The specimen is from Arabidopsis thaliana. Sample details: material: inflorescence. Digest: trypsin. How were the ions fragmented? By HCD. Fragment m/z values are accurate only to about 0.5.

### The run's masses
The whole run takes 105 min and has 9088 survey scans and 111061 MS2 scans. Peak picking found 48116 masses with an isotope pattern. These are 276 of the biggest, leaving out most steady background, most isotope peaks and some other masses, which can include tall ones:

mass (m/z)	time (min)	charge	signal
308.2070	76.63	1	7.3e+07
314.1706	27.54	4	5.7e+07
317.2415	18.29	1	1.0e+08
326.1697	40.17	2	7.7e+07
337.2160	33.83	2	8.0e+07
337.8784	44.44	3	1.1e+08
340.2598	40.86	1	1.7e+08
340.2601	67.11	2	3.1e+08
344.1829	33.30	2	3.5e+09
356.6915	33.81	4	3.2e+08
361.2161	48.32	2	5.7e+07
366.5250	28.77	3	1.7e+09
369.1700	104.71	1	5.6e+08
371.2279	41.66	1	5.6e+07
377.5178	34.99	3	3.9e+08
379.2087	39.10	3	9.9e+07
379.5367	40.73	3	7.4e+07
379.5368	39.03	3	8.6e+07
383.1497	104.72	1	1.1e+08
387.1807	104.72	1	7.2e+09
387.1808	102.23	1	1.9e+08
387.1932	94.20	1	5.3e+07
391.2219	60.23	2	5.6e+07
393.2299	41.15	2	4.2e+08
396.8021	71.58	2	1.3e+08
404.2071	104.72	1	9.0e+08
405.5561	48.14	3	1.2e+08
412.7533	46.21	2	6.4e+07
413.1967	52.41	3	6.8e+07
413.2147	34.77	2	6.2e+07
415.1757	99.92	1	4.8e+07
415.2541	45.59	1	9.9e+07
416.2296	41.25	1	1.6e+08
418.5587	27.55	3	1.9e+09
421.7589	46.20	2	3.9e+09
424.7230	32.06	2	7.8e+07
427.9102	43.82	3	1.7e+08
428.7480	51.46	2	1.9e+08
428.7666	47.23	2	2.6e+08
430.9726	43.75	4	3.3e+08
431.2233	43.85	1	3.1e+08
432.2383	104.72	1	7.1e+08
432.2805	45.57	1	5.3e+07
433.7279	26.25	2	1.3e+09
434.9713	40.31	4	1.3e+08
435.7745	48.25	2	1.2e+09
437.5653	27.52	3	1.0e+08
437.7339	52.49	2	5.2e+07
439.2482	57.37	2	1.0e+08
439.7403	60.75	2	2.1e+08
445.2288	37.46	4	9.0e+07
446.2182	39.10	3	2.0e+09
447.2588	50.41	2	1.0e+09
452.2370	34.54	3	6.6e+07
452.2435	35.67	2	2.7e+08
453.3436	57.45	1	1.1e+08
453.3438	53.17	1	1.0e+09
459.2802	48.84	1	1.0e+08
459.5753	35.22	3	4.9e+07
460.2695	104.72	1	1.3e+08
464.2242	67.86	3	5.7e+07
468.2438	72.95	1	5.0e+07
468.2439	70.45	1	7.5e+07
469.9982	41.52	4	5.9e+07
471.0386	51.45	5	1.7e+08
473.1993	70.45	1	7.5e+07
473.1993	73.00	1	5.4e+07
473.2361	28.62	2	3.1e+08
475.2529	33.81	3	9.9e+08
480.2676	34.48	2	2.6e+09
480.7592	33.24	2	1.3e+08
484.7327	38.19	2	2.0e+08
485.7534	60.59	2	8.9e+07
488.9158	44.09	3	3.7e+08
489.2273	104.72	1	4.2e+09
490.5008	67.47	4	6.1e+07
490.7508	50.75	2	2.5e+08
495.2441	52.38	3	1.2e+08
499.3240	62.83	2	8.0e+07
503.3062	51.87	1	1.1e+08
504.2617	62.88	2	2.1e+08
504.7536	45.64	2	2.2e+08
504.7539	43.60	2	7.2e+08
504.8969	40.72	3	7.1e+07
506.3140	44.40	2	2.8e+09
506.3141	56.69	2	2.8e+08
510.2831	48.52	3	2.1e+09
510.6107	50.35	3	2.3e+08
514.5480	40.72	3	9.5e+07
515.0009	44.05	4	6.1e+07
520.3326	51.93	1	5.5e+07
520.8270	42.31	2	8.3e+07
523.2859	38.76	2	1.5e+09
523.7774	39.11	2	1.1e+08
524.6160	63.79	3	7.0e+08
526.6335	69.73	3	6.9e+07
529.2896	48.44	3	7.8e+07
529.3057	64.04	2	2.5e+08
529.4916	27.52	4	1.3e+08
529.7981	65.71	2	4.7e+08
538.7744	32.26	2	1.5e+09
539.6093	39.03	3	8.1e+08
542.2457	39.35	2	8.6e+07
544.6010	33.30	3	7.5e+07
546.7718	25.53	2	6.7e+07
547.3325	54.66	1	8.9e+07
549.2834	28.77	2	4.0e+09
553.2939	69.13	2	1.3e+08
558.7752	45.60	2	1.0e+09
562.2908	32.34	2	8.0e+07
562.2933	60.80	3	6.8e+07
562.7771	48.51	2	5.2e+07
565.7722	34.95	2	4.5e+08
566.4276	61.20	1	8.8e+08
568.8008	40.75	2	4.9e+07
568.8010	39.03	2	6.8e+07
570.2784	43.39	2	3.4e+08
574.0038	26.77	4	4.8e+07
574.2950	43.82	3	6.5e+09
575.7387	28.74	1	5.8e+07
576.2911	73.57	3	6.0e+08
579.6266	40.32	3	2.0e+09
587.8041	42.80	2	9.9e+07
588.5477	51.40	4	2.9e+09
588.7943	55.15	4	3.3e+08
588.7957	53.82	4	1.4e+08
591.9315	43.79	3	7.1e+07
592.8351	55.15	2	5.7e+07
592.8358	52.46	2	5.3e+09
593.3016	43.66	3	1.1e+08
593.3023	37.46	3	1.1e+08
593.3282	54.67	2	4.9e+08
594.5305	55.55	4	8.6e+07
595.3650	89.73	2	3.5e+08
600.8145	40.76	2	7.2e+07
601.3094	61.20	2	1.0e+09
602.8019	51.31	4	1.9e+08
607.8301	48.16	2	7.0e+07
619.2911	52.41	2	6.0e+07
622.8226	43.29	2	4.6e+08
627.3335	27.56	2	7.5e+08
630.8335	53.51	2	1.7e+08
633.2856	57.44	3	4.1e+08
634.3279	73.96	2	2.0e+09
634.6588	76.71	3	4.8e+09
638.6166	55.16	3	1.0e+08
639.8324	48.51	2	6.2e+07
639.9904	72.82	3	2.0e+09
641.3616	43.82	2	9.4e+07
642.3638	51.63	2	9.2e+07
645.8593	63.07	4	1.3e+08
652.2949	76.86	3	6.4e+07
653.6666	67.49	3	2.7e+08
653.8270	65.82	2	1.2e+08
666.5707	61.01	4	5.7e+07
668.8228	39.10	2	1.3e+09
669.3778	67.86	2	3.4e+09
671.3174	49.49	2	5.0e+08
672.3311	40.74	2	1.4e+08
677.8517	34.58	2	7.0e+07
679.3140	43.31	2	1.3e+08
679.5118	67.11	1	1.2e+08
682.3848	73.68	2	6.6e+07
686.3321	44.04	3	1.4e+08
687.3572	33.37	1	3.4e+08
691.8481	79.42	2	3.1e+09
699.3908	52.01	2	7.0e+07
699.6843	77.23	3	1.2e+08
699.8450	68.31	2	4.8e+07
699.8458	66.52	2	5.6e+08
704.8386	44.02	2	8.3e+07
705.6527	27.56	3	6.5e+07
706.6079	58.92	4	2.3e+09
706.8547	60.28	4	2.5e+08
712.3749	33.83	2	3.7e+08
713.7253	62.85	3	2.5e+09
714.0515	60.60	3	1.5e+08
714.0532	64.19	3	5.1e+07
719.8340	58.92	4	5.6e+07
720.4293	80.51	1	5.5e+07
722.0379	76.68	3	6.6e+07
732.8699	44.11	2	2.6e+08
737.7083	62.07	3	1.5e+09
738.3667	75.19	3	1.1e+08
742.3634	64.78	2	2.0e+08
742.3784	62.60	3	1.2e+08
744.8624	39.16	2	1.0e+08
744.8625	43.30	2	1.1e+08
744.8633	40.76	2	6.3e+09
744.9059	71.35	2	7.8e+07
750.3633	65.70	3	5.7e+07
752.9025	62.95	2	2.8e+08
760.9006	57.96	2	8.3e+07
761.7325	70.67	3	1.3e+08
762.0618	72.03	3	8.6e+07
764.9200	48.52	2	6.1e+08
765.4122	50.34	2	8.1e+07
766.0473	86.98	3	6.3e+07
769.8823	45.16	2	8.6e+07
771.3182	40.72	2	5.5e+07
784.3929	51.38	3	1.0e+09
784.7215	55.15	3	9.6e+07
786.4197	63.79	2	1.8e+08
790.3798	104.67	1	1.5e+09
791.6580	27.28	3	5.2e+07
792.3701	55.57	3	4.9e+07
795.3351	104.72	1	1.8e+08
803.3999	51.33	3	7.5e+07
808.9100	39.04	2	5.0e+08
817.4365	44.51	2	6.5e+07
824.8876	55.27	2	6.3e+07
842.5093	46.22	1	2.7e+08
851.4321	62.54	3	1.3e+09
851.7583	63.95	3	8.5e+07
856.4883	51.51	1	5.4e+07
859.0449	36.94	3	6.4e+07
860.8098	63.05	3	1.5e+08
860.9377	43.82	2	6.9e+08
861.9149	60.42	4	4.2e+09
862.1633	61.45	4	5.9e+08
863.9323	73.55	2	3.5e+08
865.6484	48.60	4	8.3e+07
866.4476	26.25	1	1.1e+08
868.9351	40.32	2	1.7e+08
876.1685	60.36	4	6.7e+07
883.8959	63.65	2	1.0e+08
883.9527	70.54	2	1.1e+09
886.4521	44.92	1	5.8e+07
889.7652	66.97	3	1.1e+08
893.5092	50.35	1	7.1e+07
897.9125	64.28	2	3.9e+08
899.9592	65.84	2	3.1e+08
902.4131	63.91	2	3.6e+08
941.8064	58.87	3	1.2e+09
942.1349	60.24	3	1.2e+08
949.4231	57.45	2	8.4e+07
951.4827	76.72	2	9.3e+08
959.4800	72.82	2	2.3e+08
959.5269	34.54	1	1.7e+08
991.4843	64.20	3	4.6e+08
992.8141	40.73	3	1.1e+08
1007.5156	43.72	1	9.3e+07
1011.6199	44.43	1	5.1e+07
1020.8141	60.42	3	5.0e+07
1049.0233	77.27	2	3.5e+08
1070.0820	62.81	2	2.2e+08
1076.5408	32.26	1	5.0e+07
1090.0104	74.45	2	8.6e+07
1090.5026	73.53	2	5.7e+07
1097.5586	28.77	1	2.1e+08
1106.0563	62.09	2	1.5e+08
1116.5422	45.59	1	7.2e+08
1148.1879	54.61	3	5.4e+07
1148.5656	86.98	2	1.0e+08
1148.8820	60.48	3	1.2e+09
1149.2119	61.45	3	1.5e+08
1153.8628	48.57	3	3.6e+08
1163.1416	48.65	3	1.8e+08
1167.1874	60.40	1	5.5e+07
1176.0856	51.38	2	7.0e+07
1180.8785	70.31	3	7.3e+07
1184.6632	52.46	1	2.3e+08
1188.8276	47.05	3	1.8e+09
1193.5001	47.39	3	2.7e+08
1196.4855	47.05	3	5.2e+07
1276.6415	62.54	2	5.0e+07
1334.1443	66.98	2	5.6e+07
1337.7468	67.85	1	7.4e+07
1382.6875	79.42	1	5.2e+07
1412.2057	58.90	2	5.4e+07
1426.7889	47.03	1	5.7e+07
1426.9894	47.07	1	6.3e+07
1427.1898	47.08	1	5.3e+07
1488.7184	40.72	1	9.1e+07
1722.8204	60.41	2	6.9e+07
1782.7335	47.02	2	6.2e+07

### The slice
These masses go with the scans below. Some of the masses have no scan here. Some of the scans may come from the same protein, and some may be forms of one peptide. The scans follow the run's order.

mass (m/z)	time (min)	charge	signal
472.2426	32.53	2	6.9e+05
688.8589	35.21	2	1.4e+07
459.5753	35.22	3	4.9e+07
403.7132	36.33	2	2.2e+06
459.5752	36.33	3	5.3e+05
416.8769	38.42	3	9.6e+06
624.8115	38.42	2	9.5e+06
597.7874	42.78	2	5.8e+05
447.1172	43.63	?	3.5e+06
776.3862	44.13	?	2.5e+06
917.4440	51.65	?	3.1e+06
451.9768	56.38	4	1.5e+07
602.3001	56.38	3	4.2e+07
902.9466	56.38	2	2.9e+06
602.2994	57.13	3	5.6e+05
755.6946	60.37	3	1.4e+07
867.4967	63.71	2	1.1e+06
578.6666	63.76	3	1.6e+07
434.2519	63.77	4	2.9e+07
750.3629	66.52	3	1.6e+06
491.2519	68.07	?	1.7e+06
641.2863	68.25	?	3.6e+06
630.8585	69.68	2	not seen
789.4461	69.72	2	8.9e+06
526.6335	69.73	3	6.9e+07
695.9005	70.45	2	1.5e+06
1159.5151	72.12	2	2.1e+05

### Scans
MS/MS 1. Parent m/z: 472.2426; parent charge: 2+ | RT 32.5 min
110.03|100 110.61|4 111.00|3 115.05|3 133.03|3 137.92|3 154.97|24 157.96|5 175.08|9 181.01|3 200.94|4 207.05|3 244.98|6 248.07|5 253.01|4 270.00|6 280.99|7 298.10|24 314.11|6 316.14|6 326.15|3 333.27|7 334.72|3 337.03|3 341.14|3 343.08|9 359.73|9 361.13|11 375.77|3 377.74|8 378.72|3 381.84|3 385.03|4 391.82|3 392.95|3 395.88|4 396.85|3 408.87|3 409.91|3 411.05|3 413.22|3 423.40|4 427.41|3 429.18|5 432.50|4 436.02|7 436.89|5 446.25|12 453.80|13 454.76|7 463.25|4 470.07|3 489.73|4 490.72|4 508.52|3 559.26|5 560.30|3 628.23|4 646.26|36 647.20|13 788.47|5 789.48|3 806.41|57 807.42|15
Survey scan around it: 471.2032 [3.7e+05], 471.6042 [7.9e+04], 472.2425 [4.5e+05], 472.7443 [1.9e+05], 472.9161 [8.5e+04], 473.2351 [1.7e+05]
Rank 1: HC(+57.02)SIIASR
Match confidence: almost certain
Not ruled out: none in contention
From: Probable UDP-N-acetylglucosamine--peptide N-acetylglucosaminyltransferase SEC (SEC, Q9M8Y0)
Fragment matches: 175.08 = y1 | 333.27 = y3 | 446.25 = y4 | 559.26 = y5 | 646.26 = y6 | 806.41 = y7 | 298.10 = b2 | 385.03 = b3 | 316.14 = y3-NH3 | 429.18 = y4-NH3 | 788.47 = y7-H2O | 270.00 = a2 | 647.20 = y6 iso1 | 789.48 = y7-H2O iso1 | 807.42 = y7 iso1

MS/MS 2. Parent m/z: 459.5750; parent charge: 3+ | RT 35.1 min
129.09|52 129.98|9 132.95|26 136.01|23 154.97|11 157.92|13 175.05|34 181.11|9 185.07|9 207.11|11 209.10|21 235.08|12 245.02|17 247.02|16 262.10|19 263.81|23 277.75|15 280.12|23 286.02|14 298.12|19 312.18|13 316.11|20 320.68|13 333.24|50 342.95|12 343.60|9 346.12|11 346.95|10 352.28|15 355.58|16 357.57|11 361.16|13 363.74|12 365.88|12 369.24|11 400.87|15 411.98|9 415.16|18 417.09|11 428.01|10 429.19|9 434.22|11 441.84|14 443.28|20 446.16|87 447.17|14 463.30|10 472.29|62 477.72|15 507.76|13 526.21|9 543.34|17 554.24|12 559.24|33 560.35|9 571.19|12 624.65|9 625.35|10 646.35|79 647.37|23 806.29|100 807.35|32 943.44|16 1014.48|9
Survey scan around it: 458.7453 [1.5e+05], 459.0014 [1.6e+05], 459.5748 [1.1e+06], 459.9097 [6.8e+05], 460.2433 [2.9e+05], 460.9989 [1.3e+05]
Against scan 1, the neutral mass is about 433.23 Da heavier. Shared peaks include that scan's y1, y3, y4, y5, y6 and y7.
Rank 1: KYAAHC(+57.02)SIIASR
Match confidence: almost certain
Not ruled out: none in contention
From: Probable UDP-N-acetylglucosamine--peptide N-acetylglucosaminyltransferase SEC (SEC, Q9M8Y0)
Fragment matches: 175.05 = y1 | 262.10 = y2 | 333.24 = y3 | 446.16 = y4 | 559.24 = y5 | 280.12 = y5^2+ | 646.35 = y6 | 806.29 = y7 | 943.44 = y8 | 472.29 = y8^2+ | 1014.48 = y9 | 507.76 = y9^2+ | 543.34 = y10^2+ | 434.22 = b4 | 571.19 = b5 | 316.11 = y3-NH3 | 346.12 = b3-NH3 | 554.24 = b5-NH3 | 417.09 = y11^3+ or b4-NH3 | 136.01 = immonium Y | 447.17 = y4 iso1 | 560.35 = y5 iso1 | 647.37 = y6 iso1 | 807.35 = y7 iso1

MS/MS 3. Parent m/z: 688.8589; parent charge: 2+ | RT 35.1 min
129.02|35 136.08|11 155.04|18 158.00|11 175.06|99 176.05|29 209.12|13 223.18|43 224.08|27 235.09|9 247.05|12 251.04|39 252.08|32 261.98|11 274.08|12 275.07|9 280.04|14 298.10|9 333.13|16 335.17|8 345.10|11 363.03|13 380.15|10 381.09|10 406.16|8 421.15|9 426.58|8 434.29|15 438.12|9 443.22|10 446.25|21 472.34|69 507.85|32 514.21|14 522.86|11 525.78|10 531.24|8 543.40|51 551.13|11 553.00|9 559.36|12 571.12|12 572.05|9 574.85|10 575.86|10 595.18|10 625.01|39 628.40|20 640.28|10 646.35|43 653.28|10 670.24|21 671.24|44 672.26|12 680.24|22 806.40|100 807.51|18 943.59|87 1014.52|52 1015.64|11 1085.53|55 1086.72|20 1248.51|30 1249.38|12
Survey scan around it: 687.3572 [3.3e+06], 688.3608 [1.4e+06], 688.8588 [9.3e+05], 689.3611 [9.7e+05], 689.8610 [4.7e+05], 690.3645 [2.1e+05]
Same neutral mass as scan 2, at another charge and at about the same time. Shared peaks include scan 2's y5, y6, y7, y8, y8^2+, y9, y9^2+ and y10^2+.
Rank 1: KYAAHC(+57.02)SIIASR
Match confidence: almost certain
Not ruled out: none in contention
From: Probable UDP-N-acetylglucosamine--peptide N-acetylglucosaminyltransferase SEC (SEC, Q9M8Y0)
Fragment matches: 175.06 = y1 | 261.98 = y2 | 333.13 = y3 | 446.25 = y4 | 559.36 = y5 | 646.35 = y6 | 806.40 = y7 | 943.59 = y8 | 472.34 = y8^2+ | 1014.52 = y9 | 507.85 = y9^2+ | 1085.53 = y10 | 543.40 = y10^2+ | 1248.51 = y11 | 625.01 = y11^2+ | 363.03 = b3 | 434.29 = b4 | 522.86 = b9^2+ | 628.40 = y6-H2O | 274.08 = b2-H2O | 345.10 = b3-H2O | 335.17 = a3 | 406.16 = a4 | 136.08 = immonium Y | 807.51 = y7 iso1 | 1015.64 = y9 iso1 | 1086.72 = y10 iso1 | 1249.38 = y11 iso1

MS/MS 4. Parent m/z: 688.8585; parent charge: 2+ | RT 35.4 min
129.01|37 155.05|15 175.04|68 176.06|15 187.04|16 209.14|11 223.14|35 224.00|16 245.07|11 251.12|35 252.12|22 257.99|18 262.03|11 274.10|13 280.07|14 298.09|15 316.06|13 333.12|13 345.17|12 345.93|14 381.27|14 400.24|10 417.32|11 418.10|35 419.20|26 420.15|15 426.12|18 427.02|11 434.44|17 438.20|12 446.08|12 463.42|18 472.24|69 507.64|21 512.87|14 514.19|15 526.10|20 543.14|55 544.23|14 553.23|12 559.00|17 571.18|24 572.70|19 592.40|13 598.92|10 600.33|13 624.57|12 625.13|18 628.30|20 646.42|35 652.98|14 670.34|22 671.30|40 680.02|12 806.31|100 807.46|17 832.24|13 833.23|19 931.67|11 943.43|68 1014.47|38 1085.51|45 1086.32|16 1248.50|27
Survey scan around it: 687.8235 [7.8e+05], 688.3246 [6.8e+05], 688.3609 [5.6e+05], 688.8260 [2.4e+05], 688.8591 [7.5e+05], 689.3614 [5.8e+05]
Same neutral mass as scan 2, in a different charge state and at about the same time. Shared peaks include that scan's y2, y3, y4, y6, y7, y8, y8^2+ and y9.
Rank 1: KYAAHC(+57.02)SIIASR
Match confidence: almost certain
Not ruled out: none in contention
From: Probable UDP-N-acetylglucosamine--peptide N-acetylglucosaminyltransferase SEC (SEC, Q9M8Y0)
Fragment matches: 175.04 = y1 | 262.03 = y2 | 333.12 = y3 | 446.08 = y4 | 646.42 = y6 | 806.31 = y7 | 943.43 = y8 | 472.24 = y8^2+ | 1014.47 = y9 | 1085.51 = y10 | 1248.50 = y11 | 571.18 = b5 | 245.07 = y2-NH3 | 316.06 = y3-NH3 | 628.30 = y6-H2O | 274.10 = b2-H2O | 345.17 = b3-H2O | 553.23 = b5-H2O | 543.14 = y10^2+ or a5 | 680.02 = precursor-H2O^2+ | 807.46 = y7 iso1 | 1086.32 = y10 iso1

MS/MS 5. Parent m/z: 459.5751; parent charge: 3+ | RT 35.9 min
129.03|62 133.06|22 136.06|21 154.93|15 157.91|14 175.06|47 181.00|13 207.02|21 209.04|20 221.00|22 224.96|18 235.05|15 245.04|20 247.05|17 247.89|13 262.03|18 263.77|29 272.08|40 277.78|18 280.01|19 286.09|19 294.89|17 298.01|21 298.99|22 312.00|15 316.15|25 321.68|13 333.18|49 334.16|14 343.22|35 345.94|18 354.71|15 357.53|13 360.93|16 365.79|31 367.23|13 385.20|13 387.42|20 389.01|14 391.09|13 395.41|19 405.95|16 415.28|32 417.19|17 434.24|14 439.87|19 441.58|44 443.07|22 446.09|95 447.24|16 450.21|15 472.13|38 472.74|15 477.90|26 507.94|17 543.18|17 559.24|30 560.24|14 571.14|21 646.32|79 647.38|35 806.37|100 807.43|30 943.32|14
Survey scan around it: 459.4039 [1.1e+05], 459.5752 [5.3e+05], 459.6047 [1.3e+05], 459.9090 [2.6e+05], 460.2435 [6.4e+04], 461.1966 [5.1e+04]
Same neutral mass as scan 3, in a different charge state. Recurring here: scan 3's y3, y4, y5, y6, y7, y8^2+, y9^2+ and y10^2+.
Rank 1: KYAAHC(+57.02)SIIASR
Match confidence: almost certain
Not ruled out: none in contention
From: Probable UDP-N-acetylglucosamine--peptide N-acetylglucosaminyltransferase SEC (SEC, Q9M8Y0)
Fragment matches: 175.06 = y1 | 262.03 = y2 | 333.18 = y3 | 446.09 = y4 | 559.24 = y5 | 646.32 = y6 | 806.37 = y7 | 472.13 = y8^2+ | 507.94 = y9^2+ | 543.18 = y10^2+ | 434.24 = b4 | 286.09 = b5^2+ | 245.04 = y2-NH3 | 316.15 = y3-NH3 | 417.19 = b4-NH3 or y11^3+ | 136.06 = immonium Y | 447.24 = y4 iso1 | 560.24 = y5 iso1 | 647.38 = y6 iso1 | 807.43 = y7 iso1

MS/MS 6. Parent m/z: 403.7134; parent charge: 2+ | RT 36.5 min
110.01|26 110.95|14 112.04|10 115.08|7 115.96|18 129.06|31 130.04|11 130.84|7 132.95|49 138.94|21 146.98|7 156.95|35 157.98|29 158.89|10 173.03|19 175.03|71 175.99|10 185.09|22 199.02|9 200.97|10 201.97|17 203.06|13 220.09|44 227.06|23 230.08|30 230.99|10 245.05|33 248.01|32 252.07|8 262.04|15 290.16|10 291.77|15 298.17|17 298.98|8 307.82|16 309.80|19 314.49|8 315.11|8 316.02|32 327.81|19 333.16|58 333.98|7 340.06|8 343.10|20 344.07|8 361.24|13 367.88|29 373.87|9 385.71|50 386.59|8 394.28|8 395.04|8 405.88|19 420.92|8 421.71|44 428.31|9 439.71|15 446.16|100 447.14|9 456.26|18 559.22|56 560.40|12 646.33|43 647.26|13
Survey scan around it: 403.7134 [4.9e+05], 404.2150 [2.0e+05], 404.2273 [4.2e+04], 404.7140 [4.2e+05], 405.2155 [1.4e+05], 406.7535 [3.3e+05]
Relative to scan 1, this peptide measures about 137.06 Da lighter. Recurring here: that scan's y1, y3, y4, y5 and y6. Moved by the same mass: that scan's b3 to 248.01 (b2 here).
Rank 1: C(+57.02)SIIASR
Match confidence: almost certain
Not ruled out: none in contention
From: Probable UDP-N-acetylglucosamine--peptide N-acetylglucosaminyltransferase SEC (SEC, Q9M8Y0)
Fragment matches: 175.03 = y1 | 262.04 = y2 | 333.16 = y3 | 446.16 = y4 | 559.22 = y5 | 646.33 = y6 | 248.01 = b2 | 361.24 = b3 | 156.95 = y1-H2O | 230.08 = b2-H2O | 343.10 = b3-H2O | 456.26 = b4-H2O | 132.95 = a1 | 220.09 = a2 | 447.14 = y4 iso1 | 560.40 = y5 iso1 | 647.26 = y6 iso1

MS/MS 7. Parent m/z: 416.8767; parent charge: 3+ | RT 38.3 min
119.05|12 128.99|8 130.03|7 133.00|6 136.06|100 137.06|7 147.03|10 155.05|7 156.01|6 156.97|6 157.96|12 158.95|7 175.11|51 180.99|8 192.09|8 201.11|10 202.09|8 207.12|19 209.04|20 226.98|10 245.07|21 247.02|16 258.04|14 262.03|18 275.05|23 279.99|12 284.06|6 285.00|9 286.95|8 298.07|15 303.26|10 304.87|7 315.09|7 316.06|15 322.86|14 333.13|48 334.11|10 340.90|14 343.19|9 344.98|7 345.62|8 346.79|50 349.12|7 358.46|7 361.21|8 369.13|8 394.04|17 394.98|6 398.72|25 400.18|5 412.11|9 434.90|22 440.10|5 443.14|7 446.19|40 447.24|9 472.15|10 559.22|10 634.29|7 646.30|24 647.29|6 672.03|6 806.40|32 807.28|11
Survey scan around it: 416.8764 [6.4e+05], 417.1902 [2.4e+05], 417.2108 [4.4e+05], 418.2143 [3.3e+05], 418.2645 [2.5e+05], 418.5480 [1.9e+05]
Relative to scan 4, this peptide measures about 128.09 Da lighter. The peaks in common include scan 4's y1, y2, y3, y4, y6, y7 and y8^2+. Shifted by that mass: scan 4's b5 to 443.14 (b4 here).
Rank 1: YAAHC(+57.02)SIIASR
Match confidence: almost certain
Not ruled out: none in contention
From: Probable UDP-N-acetylglucosamine--peptide N-acetylglucosaminyltransferase SEC (SEC, Q9M8Y0)
Fragment matches: 175.11 = y1 | 262.03 = y2 | 333.13 = y3 | 446.19 = y4 | 559.22 = y5 | 279.99 = y5^2+ | 646.30 = y6 | 806.40 = y7 | 472.15 = y8^2+ | 443.14 = b4 | 345.62 = b6^2+ | 245.07 = y2-NH3 | 316.06 = y3-NH3 | 207.12 = a2 | 136.06 = immonium Y | 447.24 = y4 iso1 | 647.29 = y6 iso1 | 807.28 = y7 iso1

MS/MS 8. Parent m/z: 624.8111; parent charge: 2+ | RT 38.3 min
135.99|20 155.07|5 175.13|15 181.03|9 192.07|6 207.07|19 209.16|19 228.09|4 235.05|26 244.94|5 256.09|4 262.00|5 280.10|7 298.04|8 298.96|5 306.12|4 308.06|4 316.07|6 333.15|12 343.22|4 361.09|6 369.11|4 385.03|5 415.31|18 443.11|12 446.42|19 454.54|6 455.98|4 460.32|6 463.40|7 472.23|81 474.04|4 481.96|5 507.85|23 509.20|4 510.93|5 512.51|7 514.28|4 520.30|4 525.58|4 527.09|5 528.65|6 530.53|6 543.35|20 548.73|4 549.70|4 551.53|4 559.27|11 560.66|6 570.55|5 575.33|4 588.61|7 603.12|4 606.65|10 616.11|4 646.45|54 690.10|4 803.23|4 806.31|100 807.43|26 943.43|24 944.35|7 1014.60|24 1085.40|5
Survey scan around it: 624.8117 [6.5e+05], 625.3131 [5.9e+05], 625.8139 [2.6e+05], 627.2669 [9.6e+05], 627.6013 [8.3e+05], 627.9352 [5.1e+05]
The same neutral mass as scan 7, in a different charge state and at about the same time. The peaks in common include scan 7's y2, y3, y4, y5, y5^2+, y6, y7 and y8^2+.
Rank 1: YAAHC(+57.02)SIIASR
Match confidence: almost certain
Not ruled out: none in contention
From: Probable UDP-N-acetylglucosamine--peptide N-acetylglucosaminyltransferase SEC (SEC, Q9M8Y0)
Fragment matches: 175.13 = y1 | 262.00 = y2 | 333.15 = y3 | 446.42 = y4 | 559.27 = y5 | 280.10 = y5^2+ | 646.45 = y6 | 806.31 = y7 | 943.43 = y8 | 472.23 = y8^2+ | 1014.60 = y9 | 507.85 = y9^2+ | 1085.40 = y10 | 543.35 = y10^2+ | 235.05 = b2 | 306.12 = b3 | 443.11 = b4 | 603.12 = b5 | 690.10 = b6 | 803.23 = b7 | 316.07 = y3-NH3 | 207.07 = a2 | 415.31 = a4 | 807.43 = y7 iso1 | 944.35 = y8 iso1

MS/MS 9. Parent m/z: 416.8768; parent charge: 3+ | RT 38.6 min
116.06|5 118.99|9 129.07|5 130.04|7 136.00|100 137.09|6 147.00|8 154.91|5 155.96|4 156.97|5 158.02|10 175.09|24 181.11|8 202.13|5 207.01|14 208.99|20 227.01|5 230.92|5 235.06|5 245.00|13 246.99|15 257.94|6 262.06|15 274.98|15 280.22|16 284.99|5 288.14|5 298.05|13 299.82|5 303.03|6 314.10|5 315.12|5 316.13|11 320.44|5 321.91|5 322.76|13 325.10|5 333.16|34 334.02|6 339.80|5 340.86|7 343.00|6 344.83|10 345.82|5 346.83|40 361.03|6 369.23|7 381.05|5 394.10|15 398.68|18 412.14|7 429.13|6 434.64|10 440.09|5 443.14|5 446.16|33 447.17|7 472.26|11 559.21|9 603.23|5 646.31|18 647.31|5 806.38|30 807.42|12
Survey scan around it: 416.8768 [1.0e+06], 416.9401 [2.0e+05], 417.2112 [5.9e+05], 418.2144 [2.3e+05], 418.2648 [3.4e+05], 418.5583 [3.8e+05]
The same precursor as scan 7 and at about the same time. The peaks in common include scan 7's y2, y3, y4, y5, y5^2+, y6, y7 and y8^2+.
Rank 1: YAAHC(+57.02)SIIASR
Match confidence: almost certain
Not ruled out: none in contention
From: Probable UDP-N-acetylglucosamine--peptide N-acetylglucosaminyltransferase SEC (SEC, Q9M8Y0)
Fragment matches: 175.09 = y1 | 262.06 = y2 | 333.16 = y3 | 446.16 = y4 | 559.21 = y5 | 280.22 = y5^2+ | 646.31 = y6 | 806.38 = y7 | 472.26 = y8^2+ | 235.06 = b2 | 443.14 = b4 | 603.23 = b5 | 158.02 = y1-NH3 | 245.00 = y2-NH3 | 316.13 = y3-NH3 | 288.14 = b3-H2O | 207.01 = a2 | 136.00 = immonium Y | 447.17 = y4 iso1 | 647.31 = y6 iso1 | 807.42 = y7 iso1

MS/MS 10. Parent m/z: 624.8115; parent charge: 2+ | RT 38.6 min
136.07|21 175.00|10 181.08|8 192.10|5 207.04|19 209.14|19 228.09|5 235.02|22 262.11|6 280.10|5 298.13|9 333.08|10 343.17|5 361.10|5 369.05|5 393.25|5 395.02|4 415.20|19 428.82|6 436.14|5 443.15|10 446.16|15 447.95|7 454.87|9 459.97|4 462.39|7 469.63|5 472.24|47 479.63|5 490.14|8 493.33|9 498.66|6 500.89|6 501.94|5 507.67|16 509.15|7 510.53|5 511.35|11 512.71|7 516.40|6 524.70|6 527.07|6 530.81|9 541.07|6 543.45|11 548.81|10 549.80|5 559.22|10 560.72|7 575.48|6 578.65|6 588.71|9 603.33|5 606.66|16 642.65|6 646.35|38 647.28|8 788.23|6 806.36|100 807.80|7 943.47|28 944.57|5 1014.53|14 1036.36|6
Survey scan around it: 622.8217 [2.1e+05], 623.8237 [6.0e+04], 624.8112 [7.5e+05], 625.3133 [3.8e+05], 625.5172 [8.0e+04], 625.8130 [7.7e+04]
Same neutral mass as scan 9, in a different charge state and at about the same time. Recurring here: scan 9's y2, y3, y4, y5, y5^2+, y6, y7 and y8^2+.
Rank 1: YAAHC(+57.02)SIIASR
Match confidence: almost certain
Not ruled out: none in contention
From: Probable UDP-N-acetylglucosamine--peptide N-acetylglucosaminyltransferase SEC (SEC, Q9M8Y0)
Fragment matches: 175.00 = y1 | 262.11 = y2 | 333.08 = y3 | 446.16 = y4 | 559.22 = y5 | 280.10 = y5^2+ | 646.35 = y6 | 806.36 = y7 | 943.47 = y8 | 472.24 = y8^2+ | 1014.53 = y9 | 507.67 = y9^2+ | 543.45 = y10^2+ | 235.02 = b2 | 443.15 = b4 | 207.04 = a2 | 415.20 = a4 | 647.28 = y6 iso1 | 944.57 = y8 iso1

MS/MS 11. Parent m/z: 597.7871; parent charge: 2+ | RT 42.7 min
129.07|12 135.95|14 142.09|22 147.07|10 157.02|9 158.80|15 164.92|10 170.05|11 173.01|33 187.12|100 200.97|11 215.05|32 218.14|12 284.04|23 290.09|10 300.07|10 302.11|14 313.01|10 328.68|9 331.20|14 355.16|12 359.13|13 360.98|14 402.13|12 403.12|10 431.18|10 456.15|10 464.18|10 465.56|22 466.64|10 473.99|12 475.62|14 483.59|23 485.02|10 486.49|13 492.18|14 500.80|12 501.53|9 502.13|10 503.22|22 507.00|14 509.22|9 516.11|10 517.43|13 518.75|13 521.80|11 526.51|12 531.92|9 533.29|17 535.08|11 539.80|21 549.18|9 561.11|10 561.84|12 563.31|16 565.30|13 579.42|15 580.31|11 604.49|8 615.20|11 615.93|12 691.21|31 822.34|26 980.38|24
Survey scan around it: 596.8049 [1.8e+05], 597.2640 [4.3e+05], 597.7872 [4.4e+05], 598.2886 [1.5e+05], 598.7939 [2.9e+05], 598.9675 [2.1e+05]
Rank 1: DVSAMSSDAIAK
Match confidence: almost certain
Not ruled out: none in contention
From: Probable UDP-N-acetylglucosamine--peptide N-acetylglucosaminyltransferase SEC (SEC, Q9M8Y0)
Fragment matches: 147.07 = y1 | 218.14 = y2 | 331.20 = y3 | 402.13 = y4 | 691.21 = y7 | 822.34 = y8 | 980.38 = y10 | 215.05 = b2 | 302.11 = b3 | 129.07 = y1-H2O | 284.04 = b3-H2O | 355.16 = b4-H2O | 187.12 = a2

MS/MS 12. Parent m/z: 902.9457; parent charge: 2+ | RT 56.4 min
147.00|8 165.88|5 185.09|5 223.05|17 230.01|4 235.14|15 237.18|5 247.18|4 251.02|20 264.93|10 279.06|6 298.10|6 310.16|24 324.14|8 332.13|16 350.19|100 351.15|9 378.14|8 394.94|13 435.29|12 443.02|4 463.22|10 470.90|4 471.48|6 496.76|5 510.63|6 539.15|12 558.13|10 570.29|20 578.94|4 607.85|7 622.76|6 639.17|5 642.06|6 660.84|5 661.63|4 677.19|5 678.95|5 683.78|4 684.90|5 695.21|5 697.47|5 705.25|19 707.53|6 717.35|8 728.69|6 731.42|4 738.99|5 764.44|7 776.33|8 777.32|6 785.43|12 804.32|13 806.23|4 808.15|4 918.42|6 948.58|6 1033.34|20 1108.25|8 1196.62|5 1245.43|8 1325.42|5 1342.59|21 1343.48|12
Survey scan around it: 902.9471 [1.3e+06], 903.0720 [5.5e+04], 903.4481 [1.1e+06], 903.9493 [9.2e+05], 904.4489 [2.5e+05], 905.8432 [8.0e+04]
Rank 1: LVHLPHC(+57.02)YFVNDYK
Match confidence: almost certain
Not ruled out: none in contention
From: Probable UDP-N-acetylglucosamine--peptide N-acetylglucosaminyltransferase SEC (SEC, Q9M8Y0)
Fragment matches: 147.00 = y1 | 310.16 = y2 | 539.15 = y4 | 785.43 = y6 | 1108.25 = y8 | 1245.43 = y9 | 1342.59 = y10 | 350.19 = b3 | 463.22 = b4 | 697.47 = b6 | 1325.42 = y10-NH3 | 332.13 = b3-H2O | 185.09 = a2 | 435.29 = a4 | 351.15 = b3 iso1 | 1343.48 = y10 iso1

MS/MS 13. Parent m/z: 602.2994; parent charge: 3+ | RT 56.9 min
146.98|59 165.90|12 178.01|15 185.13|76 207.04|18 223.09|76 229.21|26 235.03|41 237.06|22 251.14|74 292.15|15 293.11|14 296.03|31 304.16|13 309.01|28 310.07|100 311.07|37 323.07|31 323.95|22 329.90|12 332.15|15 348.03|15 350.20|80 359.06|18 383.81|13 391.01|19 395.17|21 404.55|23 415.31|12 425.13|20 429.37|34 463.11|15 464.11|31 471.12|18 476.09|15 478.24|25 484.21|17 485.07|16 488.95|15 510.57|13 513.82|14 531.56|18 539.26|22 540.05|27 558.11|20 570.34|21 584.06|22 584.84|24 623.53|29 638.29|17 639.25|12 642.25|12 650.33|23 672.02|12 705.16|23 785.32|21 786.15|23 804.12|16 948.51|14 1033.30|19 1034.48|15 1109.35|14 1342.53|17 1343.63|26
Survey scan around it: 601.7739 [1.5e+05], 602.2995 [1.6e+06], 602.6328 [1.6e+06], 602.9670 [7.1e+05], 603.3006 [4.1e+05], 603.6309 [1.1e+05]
The same neutral mass as scan 12, in a different charge state and at about the same time. Recurring here: scan 12's b3, b4, y1, y2, y4, y6 and y10.
Rank 1: LVHLPHC(+57.02)YFVNDYK
Match confidence: almost certain
Not ruled out: none in contention
From: Probable UDP-N-acetylglucosamine--peptide N-acetylglucosaminyltransferase SEC (SEC, Q9M8Y0)
Fragment matches: 146.98 = y1 | 310.07 = y2 | 425.13 = y3 | 539.26 = y4 | 638.29 = y5 | 785.32 = y6 | 948.51 = y7 | 623.53 = y9^2+ | 1342.53 = y10 | 672.02 = y10^2+ | 350.20 = b3 | 463.11 = b4 | 429.37 = b7^2+ | 510.57 = b8^2+ | 292.15 = y2-H2O | 332.15 = b3-H2O | 185.13 = a2

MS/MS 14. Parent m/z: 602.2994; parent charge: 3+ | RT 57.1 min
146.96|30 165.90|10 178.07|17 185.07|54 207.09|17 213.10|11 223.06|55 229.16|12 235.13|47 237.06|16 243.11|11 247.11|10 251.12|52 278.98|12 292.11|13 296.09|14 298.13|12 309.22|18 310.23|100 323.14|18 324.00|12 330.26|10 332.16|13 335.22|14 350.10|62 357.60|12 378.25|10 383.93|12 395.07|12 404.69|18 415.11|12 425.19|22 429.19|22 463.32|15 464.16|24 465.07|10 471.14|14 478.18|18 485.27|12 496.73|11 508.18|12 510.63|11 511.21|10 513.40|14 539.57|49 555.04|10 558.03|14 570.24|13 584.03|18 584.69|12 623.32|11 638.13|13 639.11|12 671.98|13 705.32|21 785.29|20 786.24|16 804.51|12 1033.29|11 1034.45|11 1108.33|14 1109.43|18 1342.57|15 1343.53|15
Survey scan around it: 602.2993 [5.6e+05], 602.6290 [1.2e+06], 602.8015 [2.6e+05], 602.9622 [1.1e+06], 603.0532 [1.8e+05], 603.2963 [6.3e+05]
Same precursor as scan 13 and at about the same time. Recurring here: that scan's y2, y3, y4, y5, y6, y9^2+, y10 and y10^2+.
Rank 1: LVHLPHC(+57.02)YFVNDYK
Match confidence: almost certain
Not ruled out: none in contention
From: Probable UDP-N-acetylglucosamine--peptide N-acetylglucosaminyltransferase SEC (SEC, Q9M8Y0)
Fragment matches: 146.96 = y1 | 310.23 = y2 | 425.19 = y3 | 539.57 = y4 | 638.13 = y5 | 785.29 = y6 | 1108.33 = y8 | 555.04 = y8^2+ | 623.32 = y9^2+ | 1342.57 = y10 | 671.98 = y10^2+ | 213.10 = b2 | 350.10 = b3 | 463.32 = b4 | 429.19 = b7^2+ | 510.63 = b8^2+ | 584.69 = b9^2+ | 292.11 = y2-H2O | 332.16 = b3-H2O | 185.07 = a2 | 1343.53 = y10 iso1

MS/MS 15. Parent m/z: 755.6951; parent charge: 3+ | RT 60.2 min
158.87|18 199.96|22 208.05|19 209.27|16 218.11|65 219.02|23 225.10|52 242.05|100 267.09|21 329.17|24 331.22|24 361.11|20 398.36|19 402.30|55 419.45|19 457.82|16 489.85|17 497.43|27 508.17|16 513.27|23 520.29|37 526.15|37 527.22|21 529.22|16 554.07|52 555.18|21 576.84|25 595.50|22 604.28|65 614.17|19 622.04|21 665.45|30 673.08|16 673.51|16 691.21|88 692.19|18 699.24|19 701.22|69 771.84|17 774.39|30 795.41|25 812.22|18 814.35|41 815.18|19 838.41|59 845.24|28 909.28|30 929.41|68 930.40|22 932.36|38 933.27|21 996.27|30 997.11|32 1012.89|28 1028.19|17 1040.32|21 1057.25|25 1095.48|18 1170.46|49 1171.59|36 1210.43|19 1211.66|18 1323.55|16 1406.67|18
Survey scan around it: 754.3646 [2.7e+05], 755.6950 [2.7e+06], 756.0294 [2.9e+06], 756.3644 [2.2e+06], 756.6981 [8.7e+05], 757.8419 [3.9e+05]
Relative to scan 11, this peptide measures about 1070.50 Da heavier. The peaks in common include scan 11's y2, y3, y4 and y7.
Rank 1: IQSEAEHFLDVSAM(+15.99)SSDAIAK
Match confidence: almost certain
Not ruled out: none in contention
From: Probable UDP-N-acetylglucosamine--peptide N-acetylglucosaminyltransferase SEC (SEC, Q9M8Y0)
Fragment matches: 218.11 = y2 | 331.22 = y3 | 402.30 = y4 | 604.28 = y6 | 691.21 = y7 | 838.41 = y8 | 909.28 = y9 | 996.27 = y10 | 1095.48 = y11 | 1210.43 = y12 | 1323.55 = y13 | 1012.89 = y19^2+ | 242.05 = b2 | 329.17 = b3 | 529.22 = b5 | 398.36 = b7^2+ | 1170.46 = b10 | 932.36 = b17^2+ | 489.85 = y10-H2O^2+ | 576.84 = b10-H2O^2+ | 795.41 = b7 or y15-H2O^2+ | 692.19 = y7 iso1 | 1171.59 = b10 iso1

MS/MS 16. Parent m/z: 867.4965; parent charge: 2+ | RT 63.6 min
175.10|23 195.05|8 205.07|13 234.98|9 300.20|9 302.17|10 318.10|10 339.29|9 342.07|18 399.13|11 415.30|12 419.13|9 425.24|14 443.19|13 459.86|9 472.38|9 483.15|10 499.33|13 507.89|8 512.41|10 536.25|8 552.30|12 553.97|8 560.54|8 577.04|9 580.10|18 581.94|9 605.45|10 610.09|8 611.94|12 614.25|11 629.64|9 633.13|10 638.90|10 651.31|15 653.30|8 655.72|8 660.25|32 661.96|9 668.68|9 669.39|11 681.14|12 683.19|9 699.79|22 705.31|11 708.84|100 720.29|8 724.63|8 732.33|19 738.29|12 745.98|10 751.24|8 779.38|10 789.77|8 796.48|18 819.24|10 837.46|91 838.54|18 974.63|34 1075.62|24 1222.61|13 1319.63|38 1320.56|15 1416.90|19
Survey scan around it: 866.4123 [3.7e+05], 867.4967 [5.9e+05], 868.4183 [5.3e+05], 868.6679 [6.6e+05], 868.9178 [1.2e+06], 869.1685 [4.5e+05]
Rank 1: FGLPPFTHPAGLPVKR
Match confidence: almost certain
Not ruled out: none in contention
From: Probable UDP-N-acetylglucosamine--peptide N-acetylglucosaminyltransferase SEC (SEC, Q9M8Y0)
Fragment matches: 175.10 = y1 | 499.33 = y4 | 669.39 = y6 | 837.46 = y8 | 974.63 = y9 | 1075.62 = y10 | 1222.61 = y11 | 611.94 = y11^2+ | 1319.63 = y12 | 660.25 = y12^2+ | 1416.90 = y13 | 708.84 = y13^2+ | 205.07 = b2 | 318.10 = b3 | 415.30 = b4 | 512.41 = b5 | 300.20 = b3-H2O | 732.33 = a7 | 651.31 = y6-H2O or y12-H2O^2+ | 838.54 = y8 iso1 | 1320.56 = y12 iso1

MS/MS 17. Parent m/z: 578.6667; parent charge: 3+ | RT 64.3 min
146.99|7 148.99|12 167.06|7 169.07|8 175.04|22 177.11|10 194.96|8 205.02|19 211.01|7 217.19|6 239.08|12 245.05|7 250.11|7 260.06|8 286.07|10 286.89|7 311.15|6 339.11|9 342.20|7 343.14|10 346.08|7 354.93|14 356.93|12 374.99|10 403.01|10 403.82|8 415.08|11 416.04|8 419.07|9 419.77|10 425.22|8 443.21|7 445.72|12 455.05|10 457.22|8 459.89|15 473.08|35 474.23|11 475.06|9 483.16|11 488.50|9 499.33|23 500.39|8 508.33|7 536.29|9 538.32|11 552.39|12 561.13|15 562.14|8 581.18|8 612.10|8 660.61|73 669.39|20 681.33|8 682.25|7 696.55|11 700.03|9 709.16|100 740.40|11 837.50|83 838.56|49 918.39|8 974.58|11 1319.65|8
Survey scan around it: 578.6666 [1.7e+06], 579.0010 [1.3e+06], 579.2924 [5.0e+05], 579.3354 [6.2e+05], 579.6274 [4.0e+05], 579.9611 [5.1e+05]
The same neutral mass as scan 16, at another charge. The peaks in common include scan 16's y4, y6, y8, y9, y11^2+, y12, y12^2+ and y13^2+.
Rank 1: FGLPPFTHPAGLPVKR
Match confidence: almost certain
Not ruled out: none in contention
From: Probable UDP-N-acetylglucosamine--peptide N-acetylglucosaminyltransferase SEC (SEC, Q9M8Y0)
Fragment matches: 175.04 = y1 | 499.33 = y4 | 250.11 = y4^2+ | 669.39 = y6 | 740.40 = y7 | 837.50 = y8 | 419.07 = y8^2+ | 974.58 = y9 | 538.32 = y10^2+ | 612.10 = y11^2+ | 1319.65 = y12 | 660.61 = y12^2+ | 709.16 = y13^2+ | 473.08 = y13^3+ | 205.02 = b2 | 415.08 = b4 | 286.07 = y2-NH3 | 700.03 = y13-H2O^2+ | 177.11 = a2 | 500.39 = y4 iso1 | 838.56 = y8 iso1

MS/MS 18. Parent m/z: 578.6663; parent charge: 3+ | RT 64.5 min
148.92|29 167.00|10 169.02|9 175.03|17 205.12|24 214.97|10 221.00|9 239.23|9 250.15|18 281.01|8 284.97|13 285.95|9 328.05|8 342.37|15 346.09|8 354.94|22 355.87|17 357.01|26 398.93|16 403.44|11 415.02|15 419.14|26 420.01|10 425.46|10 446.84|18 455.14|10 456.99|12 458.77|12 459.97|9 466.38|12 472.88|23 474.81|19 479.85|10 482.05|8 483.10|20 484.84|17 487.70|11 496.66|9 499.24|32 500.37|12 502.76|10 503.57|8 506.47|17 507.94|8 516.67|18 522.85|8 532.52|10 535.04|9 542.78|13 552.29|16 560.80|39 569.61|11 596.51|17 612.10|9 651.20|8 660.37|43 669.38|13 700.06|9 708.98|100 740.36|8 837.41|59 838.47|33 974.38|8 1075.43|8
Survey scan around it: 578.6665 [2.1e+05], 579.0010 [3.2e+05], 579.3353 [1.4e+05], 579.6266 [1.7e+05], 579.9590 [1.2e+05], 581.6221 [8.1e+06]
Same precursor as scan 17 and at about the same time. Shared peaks include scan 17's y4^2+, y6, y7, y8, y8^2+, y9, y12^2+ and y13^2+.
Rank 1: FGLPPFTHPAGLPVKR
Match confidence: almost certain
Not ruled out: none in contention
From: Probable UDP-N-acetylglucosamine--peptide N-acetylglucosaminyltransferase SEC (SEC, Q9M8Y0)
Fragment matches: 175.03 = y1 | 499.24 = y4 | 250.15 = y4^2+ | 669.38 = y6 | 740.36 = y7 | 837.41 = y8 | 419.14 = y8^2+ | 974.38 = y9 | 487.70 = y9^2+ | 1075.43 = y10 | 660.37 = y12^2+ | 708.98 = y13^2+ | 205.12 = b2 | 415.02 = b4 | 612.10 = y11^2+ or y5 | 500.37 = y4 iso1 | 838.47 = y8 iso1

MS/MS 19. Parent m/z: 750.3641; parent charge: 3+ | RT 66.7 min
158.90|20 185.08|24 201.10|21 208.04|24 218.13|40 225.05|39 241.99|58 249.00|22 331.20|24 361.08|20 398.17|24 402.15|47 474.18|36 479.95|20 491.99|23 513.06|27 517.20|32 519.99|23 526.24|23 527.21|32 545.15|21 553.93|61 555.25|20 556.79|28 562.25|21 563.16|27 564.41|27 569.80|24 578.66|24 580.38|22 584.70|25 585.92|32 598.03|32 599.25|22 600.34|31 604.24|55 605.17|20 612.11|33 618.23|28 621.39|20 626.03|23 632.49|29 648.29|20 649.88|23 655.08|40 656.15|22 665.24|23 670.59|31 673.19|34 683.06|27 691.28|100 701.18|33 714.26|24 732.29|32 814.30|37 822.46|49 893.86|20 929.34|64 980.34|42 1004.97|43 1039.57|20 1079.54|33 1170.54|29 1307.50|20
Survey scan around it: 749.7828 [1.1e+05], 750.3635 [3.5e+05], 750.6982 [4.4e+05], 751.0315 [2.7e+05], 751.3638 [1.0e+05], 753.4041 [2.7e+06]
Against scan 15, this peptide measures about 15.99 Da lighter. Shared peaks include that scan's b2, b7^2+, b10, y2, y3, y4, y6 and y7. Moved by the same mass, divided by the ion's charge: scan 15's y8 to 822.46, y10 to 980.34, y11 to 1079.54, y13 to 1307.50, y19^2+ to 1004.97.
Rank 1: IQSEAEHFLDVSAMSSDAIAK
Match confidence: almost certain
Not ruled out: none in contention
From: Probable UDP-N-acetylglucosamine--peptide N-acetylglucosaminyltransferase SEC (SEC, Q9M8Y0)
Fragment matches: 218.13 = y2 | 331.20 = y3 | 402.15 = y4 | 517.20 = y5 | 604.24 = y6 | 691.28 = y7 | 822.46 = y8 | 980.34 = y10 | 1079.54 = y11 | 1307.50 = y13 | 1004.97 = y19^2+ | 241.99 = b2 | 398.17 = b7^2+ | 1170.54 = b10 | 585.92 = b10^2+ | 714.26 = b13^2+ | 201.10 = y2-NH3 | 814.30 = b15-H2O^2+ | 598.03 = y12^2+ or y17^3+ | 605.17 = y6 iso1

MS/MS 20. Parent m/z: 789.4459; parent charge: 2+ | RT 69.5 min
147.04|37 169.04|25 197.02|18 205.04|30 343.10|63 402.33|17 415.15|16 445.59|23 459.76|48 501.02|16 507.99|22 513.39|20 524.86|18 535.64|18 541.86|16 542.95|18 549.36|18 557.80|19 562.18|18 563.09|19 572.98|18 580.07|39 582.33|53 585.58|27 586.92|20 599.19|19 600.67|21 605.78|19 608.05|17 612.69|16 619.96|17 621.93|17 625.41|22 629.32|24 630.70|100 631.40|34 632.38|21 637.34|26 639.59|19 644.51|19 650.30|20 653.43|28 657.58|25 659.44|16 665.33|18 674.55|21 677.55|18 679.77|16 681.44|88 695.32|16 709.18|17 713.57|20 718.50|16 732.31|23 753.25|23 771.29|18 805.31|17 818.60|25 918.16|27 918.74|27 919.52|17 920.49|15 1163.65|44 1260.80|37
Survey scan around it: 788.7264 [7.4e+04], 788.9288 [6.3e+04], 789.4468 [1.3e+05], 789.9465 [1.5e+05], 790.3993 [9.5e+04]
Compared with scan 18, this peptide measures about 156.10 Da lighter. Recurring here: scan 18's b2 and b4. Shifted by that mass, divided by the ion's charge: scan 18's y4 to 343.10 (y3 here), y6 to 513.39 (y5 here), y8 to 681.44 (y7 here), y9 to 818.60 (y8 here), y12^2+ to 582.33 (y11^2+ here).
Rank 1: FGLPPFTHPAGLPVK
Match confidence: almost certain
Not ruled out: none in contention
From: Probable UDP-N-acetylglucosamine--peptide N-acetylglucosaminyltransferase SEC (SEC, Q9M8Y0)
Fragment matches: 147.04 = y1 | 343.10 = y3 | 513.39 = y5 | 681.44 = y7 | 818.60 = y8 | 1163.65 = y11 | 582.33 = y11^2+ | 1260.80 = y12 | 630.70 = y12^2+ | 205.04 = b2 | 415.15 = b4 | 659.44 = b6

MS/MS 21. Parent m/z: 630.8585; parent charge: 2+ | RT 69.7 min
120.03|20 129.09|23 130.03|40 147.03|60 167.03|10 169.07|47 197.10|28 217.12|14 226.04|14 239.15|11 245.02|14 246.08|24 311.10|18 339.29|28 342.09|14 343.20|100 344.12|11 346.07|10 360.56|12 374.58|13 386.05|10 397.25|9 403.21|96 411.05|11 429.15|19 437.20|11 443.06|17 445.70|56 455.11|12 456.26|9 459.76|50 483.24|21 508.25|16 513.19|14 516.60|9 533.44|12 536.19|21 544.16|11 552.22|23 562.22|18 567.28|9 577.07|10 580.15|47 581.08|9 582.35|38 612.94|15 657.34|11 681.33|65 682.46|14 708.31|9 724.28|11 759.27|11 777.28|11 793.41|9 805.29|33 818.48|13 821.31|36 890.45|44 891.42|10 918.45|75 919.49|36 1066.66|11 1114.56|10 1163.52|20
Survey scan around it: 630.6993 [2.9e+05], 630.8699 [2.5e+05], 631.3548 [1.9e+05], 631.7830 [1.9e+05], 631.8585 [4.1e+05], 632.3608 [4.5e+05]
Compared with scan 20, the neutral mass is about 317.17 Da lighter. The peaks in common include that scan's y1, y3, y5, y7, y8, y11 and y11^2+. Shifted by that mass: that scan's b6 to 342.09 (b3 here).
Rank 1: PPFTHPAGLPVK
Match confidence: almost certain
Not ruled out: none in contention
From: Probable UDP-N-acetylglucosamine--peptide N-acetylglucosaminyltransferase SEC (SEC, Q9M8Y0)
Fragment matches: 147.03 = y1 | 246.08 = y2 | 343.20 = y3 | 456.26 = y4 | 513.19 = y5 | 681.33 = y7 | 818.48 = y8 | 919.49 = y9 | 1066.66 = y10 | 1163.52 = y11 | 582.35 = y11^2+ | 342.09 = b3 | 443.06 = b4 | 580.15 = b5 | 805.29 = b8 | 403.21 = b8^2+ | 918.45 = b9 | 459.76 = b9^2+ | 1114.56 = b11 | 129.09 = y1-H2O | 130.03 = y1-NH3 | 567.28 = y6-NH3 | 562.22 = b5-H2O | 167.03 = a2 | 552.22 = a5 | 777.28 = a8 | 120.03 = immonium F | 581.08 = b5 iso1 | 682.46 = y7 iso1

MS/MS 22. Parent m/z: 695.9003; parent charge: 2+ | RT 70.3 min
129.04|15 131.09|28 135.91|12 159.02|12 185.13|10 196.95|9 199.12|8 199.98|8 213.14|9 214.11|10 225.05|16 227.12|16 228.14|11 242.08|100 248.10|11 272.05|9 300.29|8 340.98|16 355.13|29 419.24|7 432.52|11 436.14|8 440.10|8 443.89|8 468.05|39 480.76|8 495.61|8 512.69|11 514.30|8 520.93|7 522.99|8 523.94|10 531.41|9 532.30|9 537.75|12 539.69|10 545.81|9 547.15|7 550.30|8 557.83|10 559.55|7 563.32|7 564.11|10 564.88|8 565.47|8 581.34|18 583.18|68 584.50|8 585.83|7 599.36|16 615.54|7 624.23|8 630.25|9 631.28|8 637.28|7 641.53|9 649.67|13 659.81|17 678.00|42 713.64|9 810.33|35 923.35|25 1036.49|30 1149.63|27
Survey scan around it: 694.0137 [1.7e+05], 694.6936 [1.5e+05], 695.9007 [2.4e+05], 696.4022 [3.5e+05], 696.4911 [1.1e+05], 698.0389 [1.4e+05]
Rank 1: IQILINLN(+0.98)GYTK
Match confidence: almost certain
Not ruled out: none in contention
From: Probable UDP-N-acetylglucosamine--peptide N-acetylglucosaminyltransferase SEC (SEC, Q9M8Y0)
Fragment matches: 248.10 = y2 | 468.05 = y4 | 583.18 = y5 | 810.33 = y7 | 923.35 = y8 | 1036.49 = y9 | 1149.63 = y10 | 242.08 = b2 | 355.13 = b3 | 581.34 = b5 | 129.04 = y1-H2O | 225.05 = b2-NH3 | 563.32 = b5-H2O | 214.11 = a2 | 440.10 = a4 | 135.91 = immonium Y

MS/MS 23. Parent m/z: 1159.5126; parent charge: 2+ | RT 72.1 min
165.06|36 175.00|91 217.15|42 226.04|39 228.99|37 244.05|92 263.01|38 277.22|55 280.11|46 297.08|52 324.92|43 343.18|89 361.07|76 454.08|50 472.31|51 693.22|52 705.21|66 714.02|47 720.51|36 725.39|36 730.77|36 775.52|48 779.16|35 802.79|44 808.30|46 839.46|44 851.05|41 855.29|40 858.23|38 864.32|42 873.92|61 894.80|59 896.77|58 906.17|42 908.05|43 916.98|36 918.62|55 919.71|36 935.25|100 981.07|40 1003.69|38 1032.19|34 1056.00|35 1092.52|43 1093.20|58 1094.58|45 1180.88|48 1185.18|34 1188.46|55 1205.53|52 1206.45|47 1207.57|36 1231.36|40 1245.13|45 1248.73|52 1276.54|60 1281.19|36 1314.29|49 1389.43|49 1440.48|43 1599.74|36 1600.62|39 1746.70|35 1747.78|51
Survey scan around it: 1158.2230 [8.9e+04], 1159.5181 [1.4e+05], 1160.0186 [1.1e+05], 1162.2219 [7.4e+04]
Rank 1: ENVEVFC(+57.02)YALSANDNTEWR at M+1
Match confidence: almost certain
Not ruled out: none in contention
From: Probable UDP-N-acetylglucosamine--peptide N-acetylglucosaminyltransferase SEC (SEC, Q9M8Y0)
Fragment matches: 175.00 = y1 | 361.07 = y2 | 705.21 = y5 | 1092.52 = y9 | 1205.53 = y10 | 1276.54 = y11 | 720.51 = y12^2+ | 1599.74 = y13 | 1746.70 = y14 | 873.92 = y14^2+ | 1094.58 = y18^2+ | 244.05 = b2 | 343.18 = b3 | 472.31 = b4 | 226.04 = b2-H2O | 454.08 = b4-H2O | 1206.45 = y10 iso1 | 1600.62 = y13 iso1

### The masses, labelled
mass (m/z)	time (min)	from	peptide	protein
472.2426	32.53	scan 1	HC(+57.02)SIIASR	SEC
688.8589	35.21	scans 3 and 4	KYAAHC(+57.02)SIIASR	SEC
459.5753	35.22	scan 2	KYAAHC(+57.02)SIIASR	SEC
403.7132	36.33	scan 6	C(+57.02)SIIASR	SEC
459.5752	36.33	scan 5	KYAAHC(+57.02)SIIASR	SEC
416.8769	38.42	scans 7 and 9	YAAHC(+57.02)SIIASR	SEC
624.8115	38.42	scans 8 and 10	YAAHC(+57.02)SIIASR	SEC
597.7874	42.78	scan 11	DVSAMSSDAIAK	SEC
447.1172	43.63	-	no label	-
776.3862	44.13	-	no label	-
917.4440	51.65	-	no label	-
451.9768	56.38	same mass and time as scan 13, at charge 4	LVHLPHC(+57.02)YFVNDYK	SEC
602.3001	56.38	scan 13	LVHLPHC(+57.02)YFVNDYK	SEC
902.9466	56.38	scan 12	LVHLPHC(+57.02)YFVNDYK	SEC
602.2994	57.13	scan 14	LVHLPHC(+57.02)YFVNDYK	SEC
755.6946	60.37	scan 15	IQSEAEHFLDVSAM(+15.99)SSDAIAK	SEC
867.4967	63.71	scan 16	FGLPPFTHPAGLPVKR	SEC
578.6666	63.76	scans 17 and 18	FGLPPFTHPAGLPVKR	SEC
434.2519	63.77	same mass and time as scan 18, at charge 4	FGLPPFTHPAGLPVKR	SEC
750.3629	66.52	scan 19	IQSEAEHFLDVSAMSSDAIAK	SEC
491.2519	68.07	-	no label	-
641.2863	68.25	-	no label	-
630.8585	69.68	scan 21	PPFTHPAGLPVK	SEC
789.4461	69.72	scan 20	FGLPPFTHPAGLPVK	SEC
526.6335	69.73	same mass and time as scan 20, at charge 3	FGLPPFTHPAGLPVK	SEC
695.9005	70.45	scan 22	IQILINLN(+0.98)GYTK	SEC
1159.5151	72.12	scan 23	ENVEVFC(+57.02)YALSANDNTEWR at M+1	SEC

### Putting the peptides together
- Scans 1, 2, 3, 4, 5, 6, 7, 8, 9, 10, 11, 12, 13, 14, 15, 16, 17, 18, 19, 20, 21, 22 and 23: 12 peptides of Probable UDP-N-acetylglucosamine--peptide N-acetylglucosaminyltransferase SEC (SEC, Q9M8Y0). These scans cover residues 558-585, 620-638, 641-661, 668-679 and 731-744 of its 977 residues.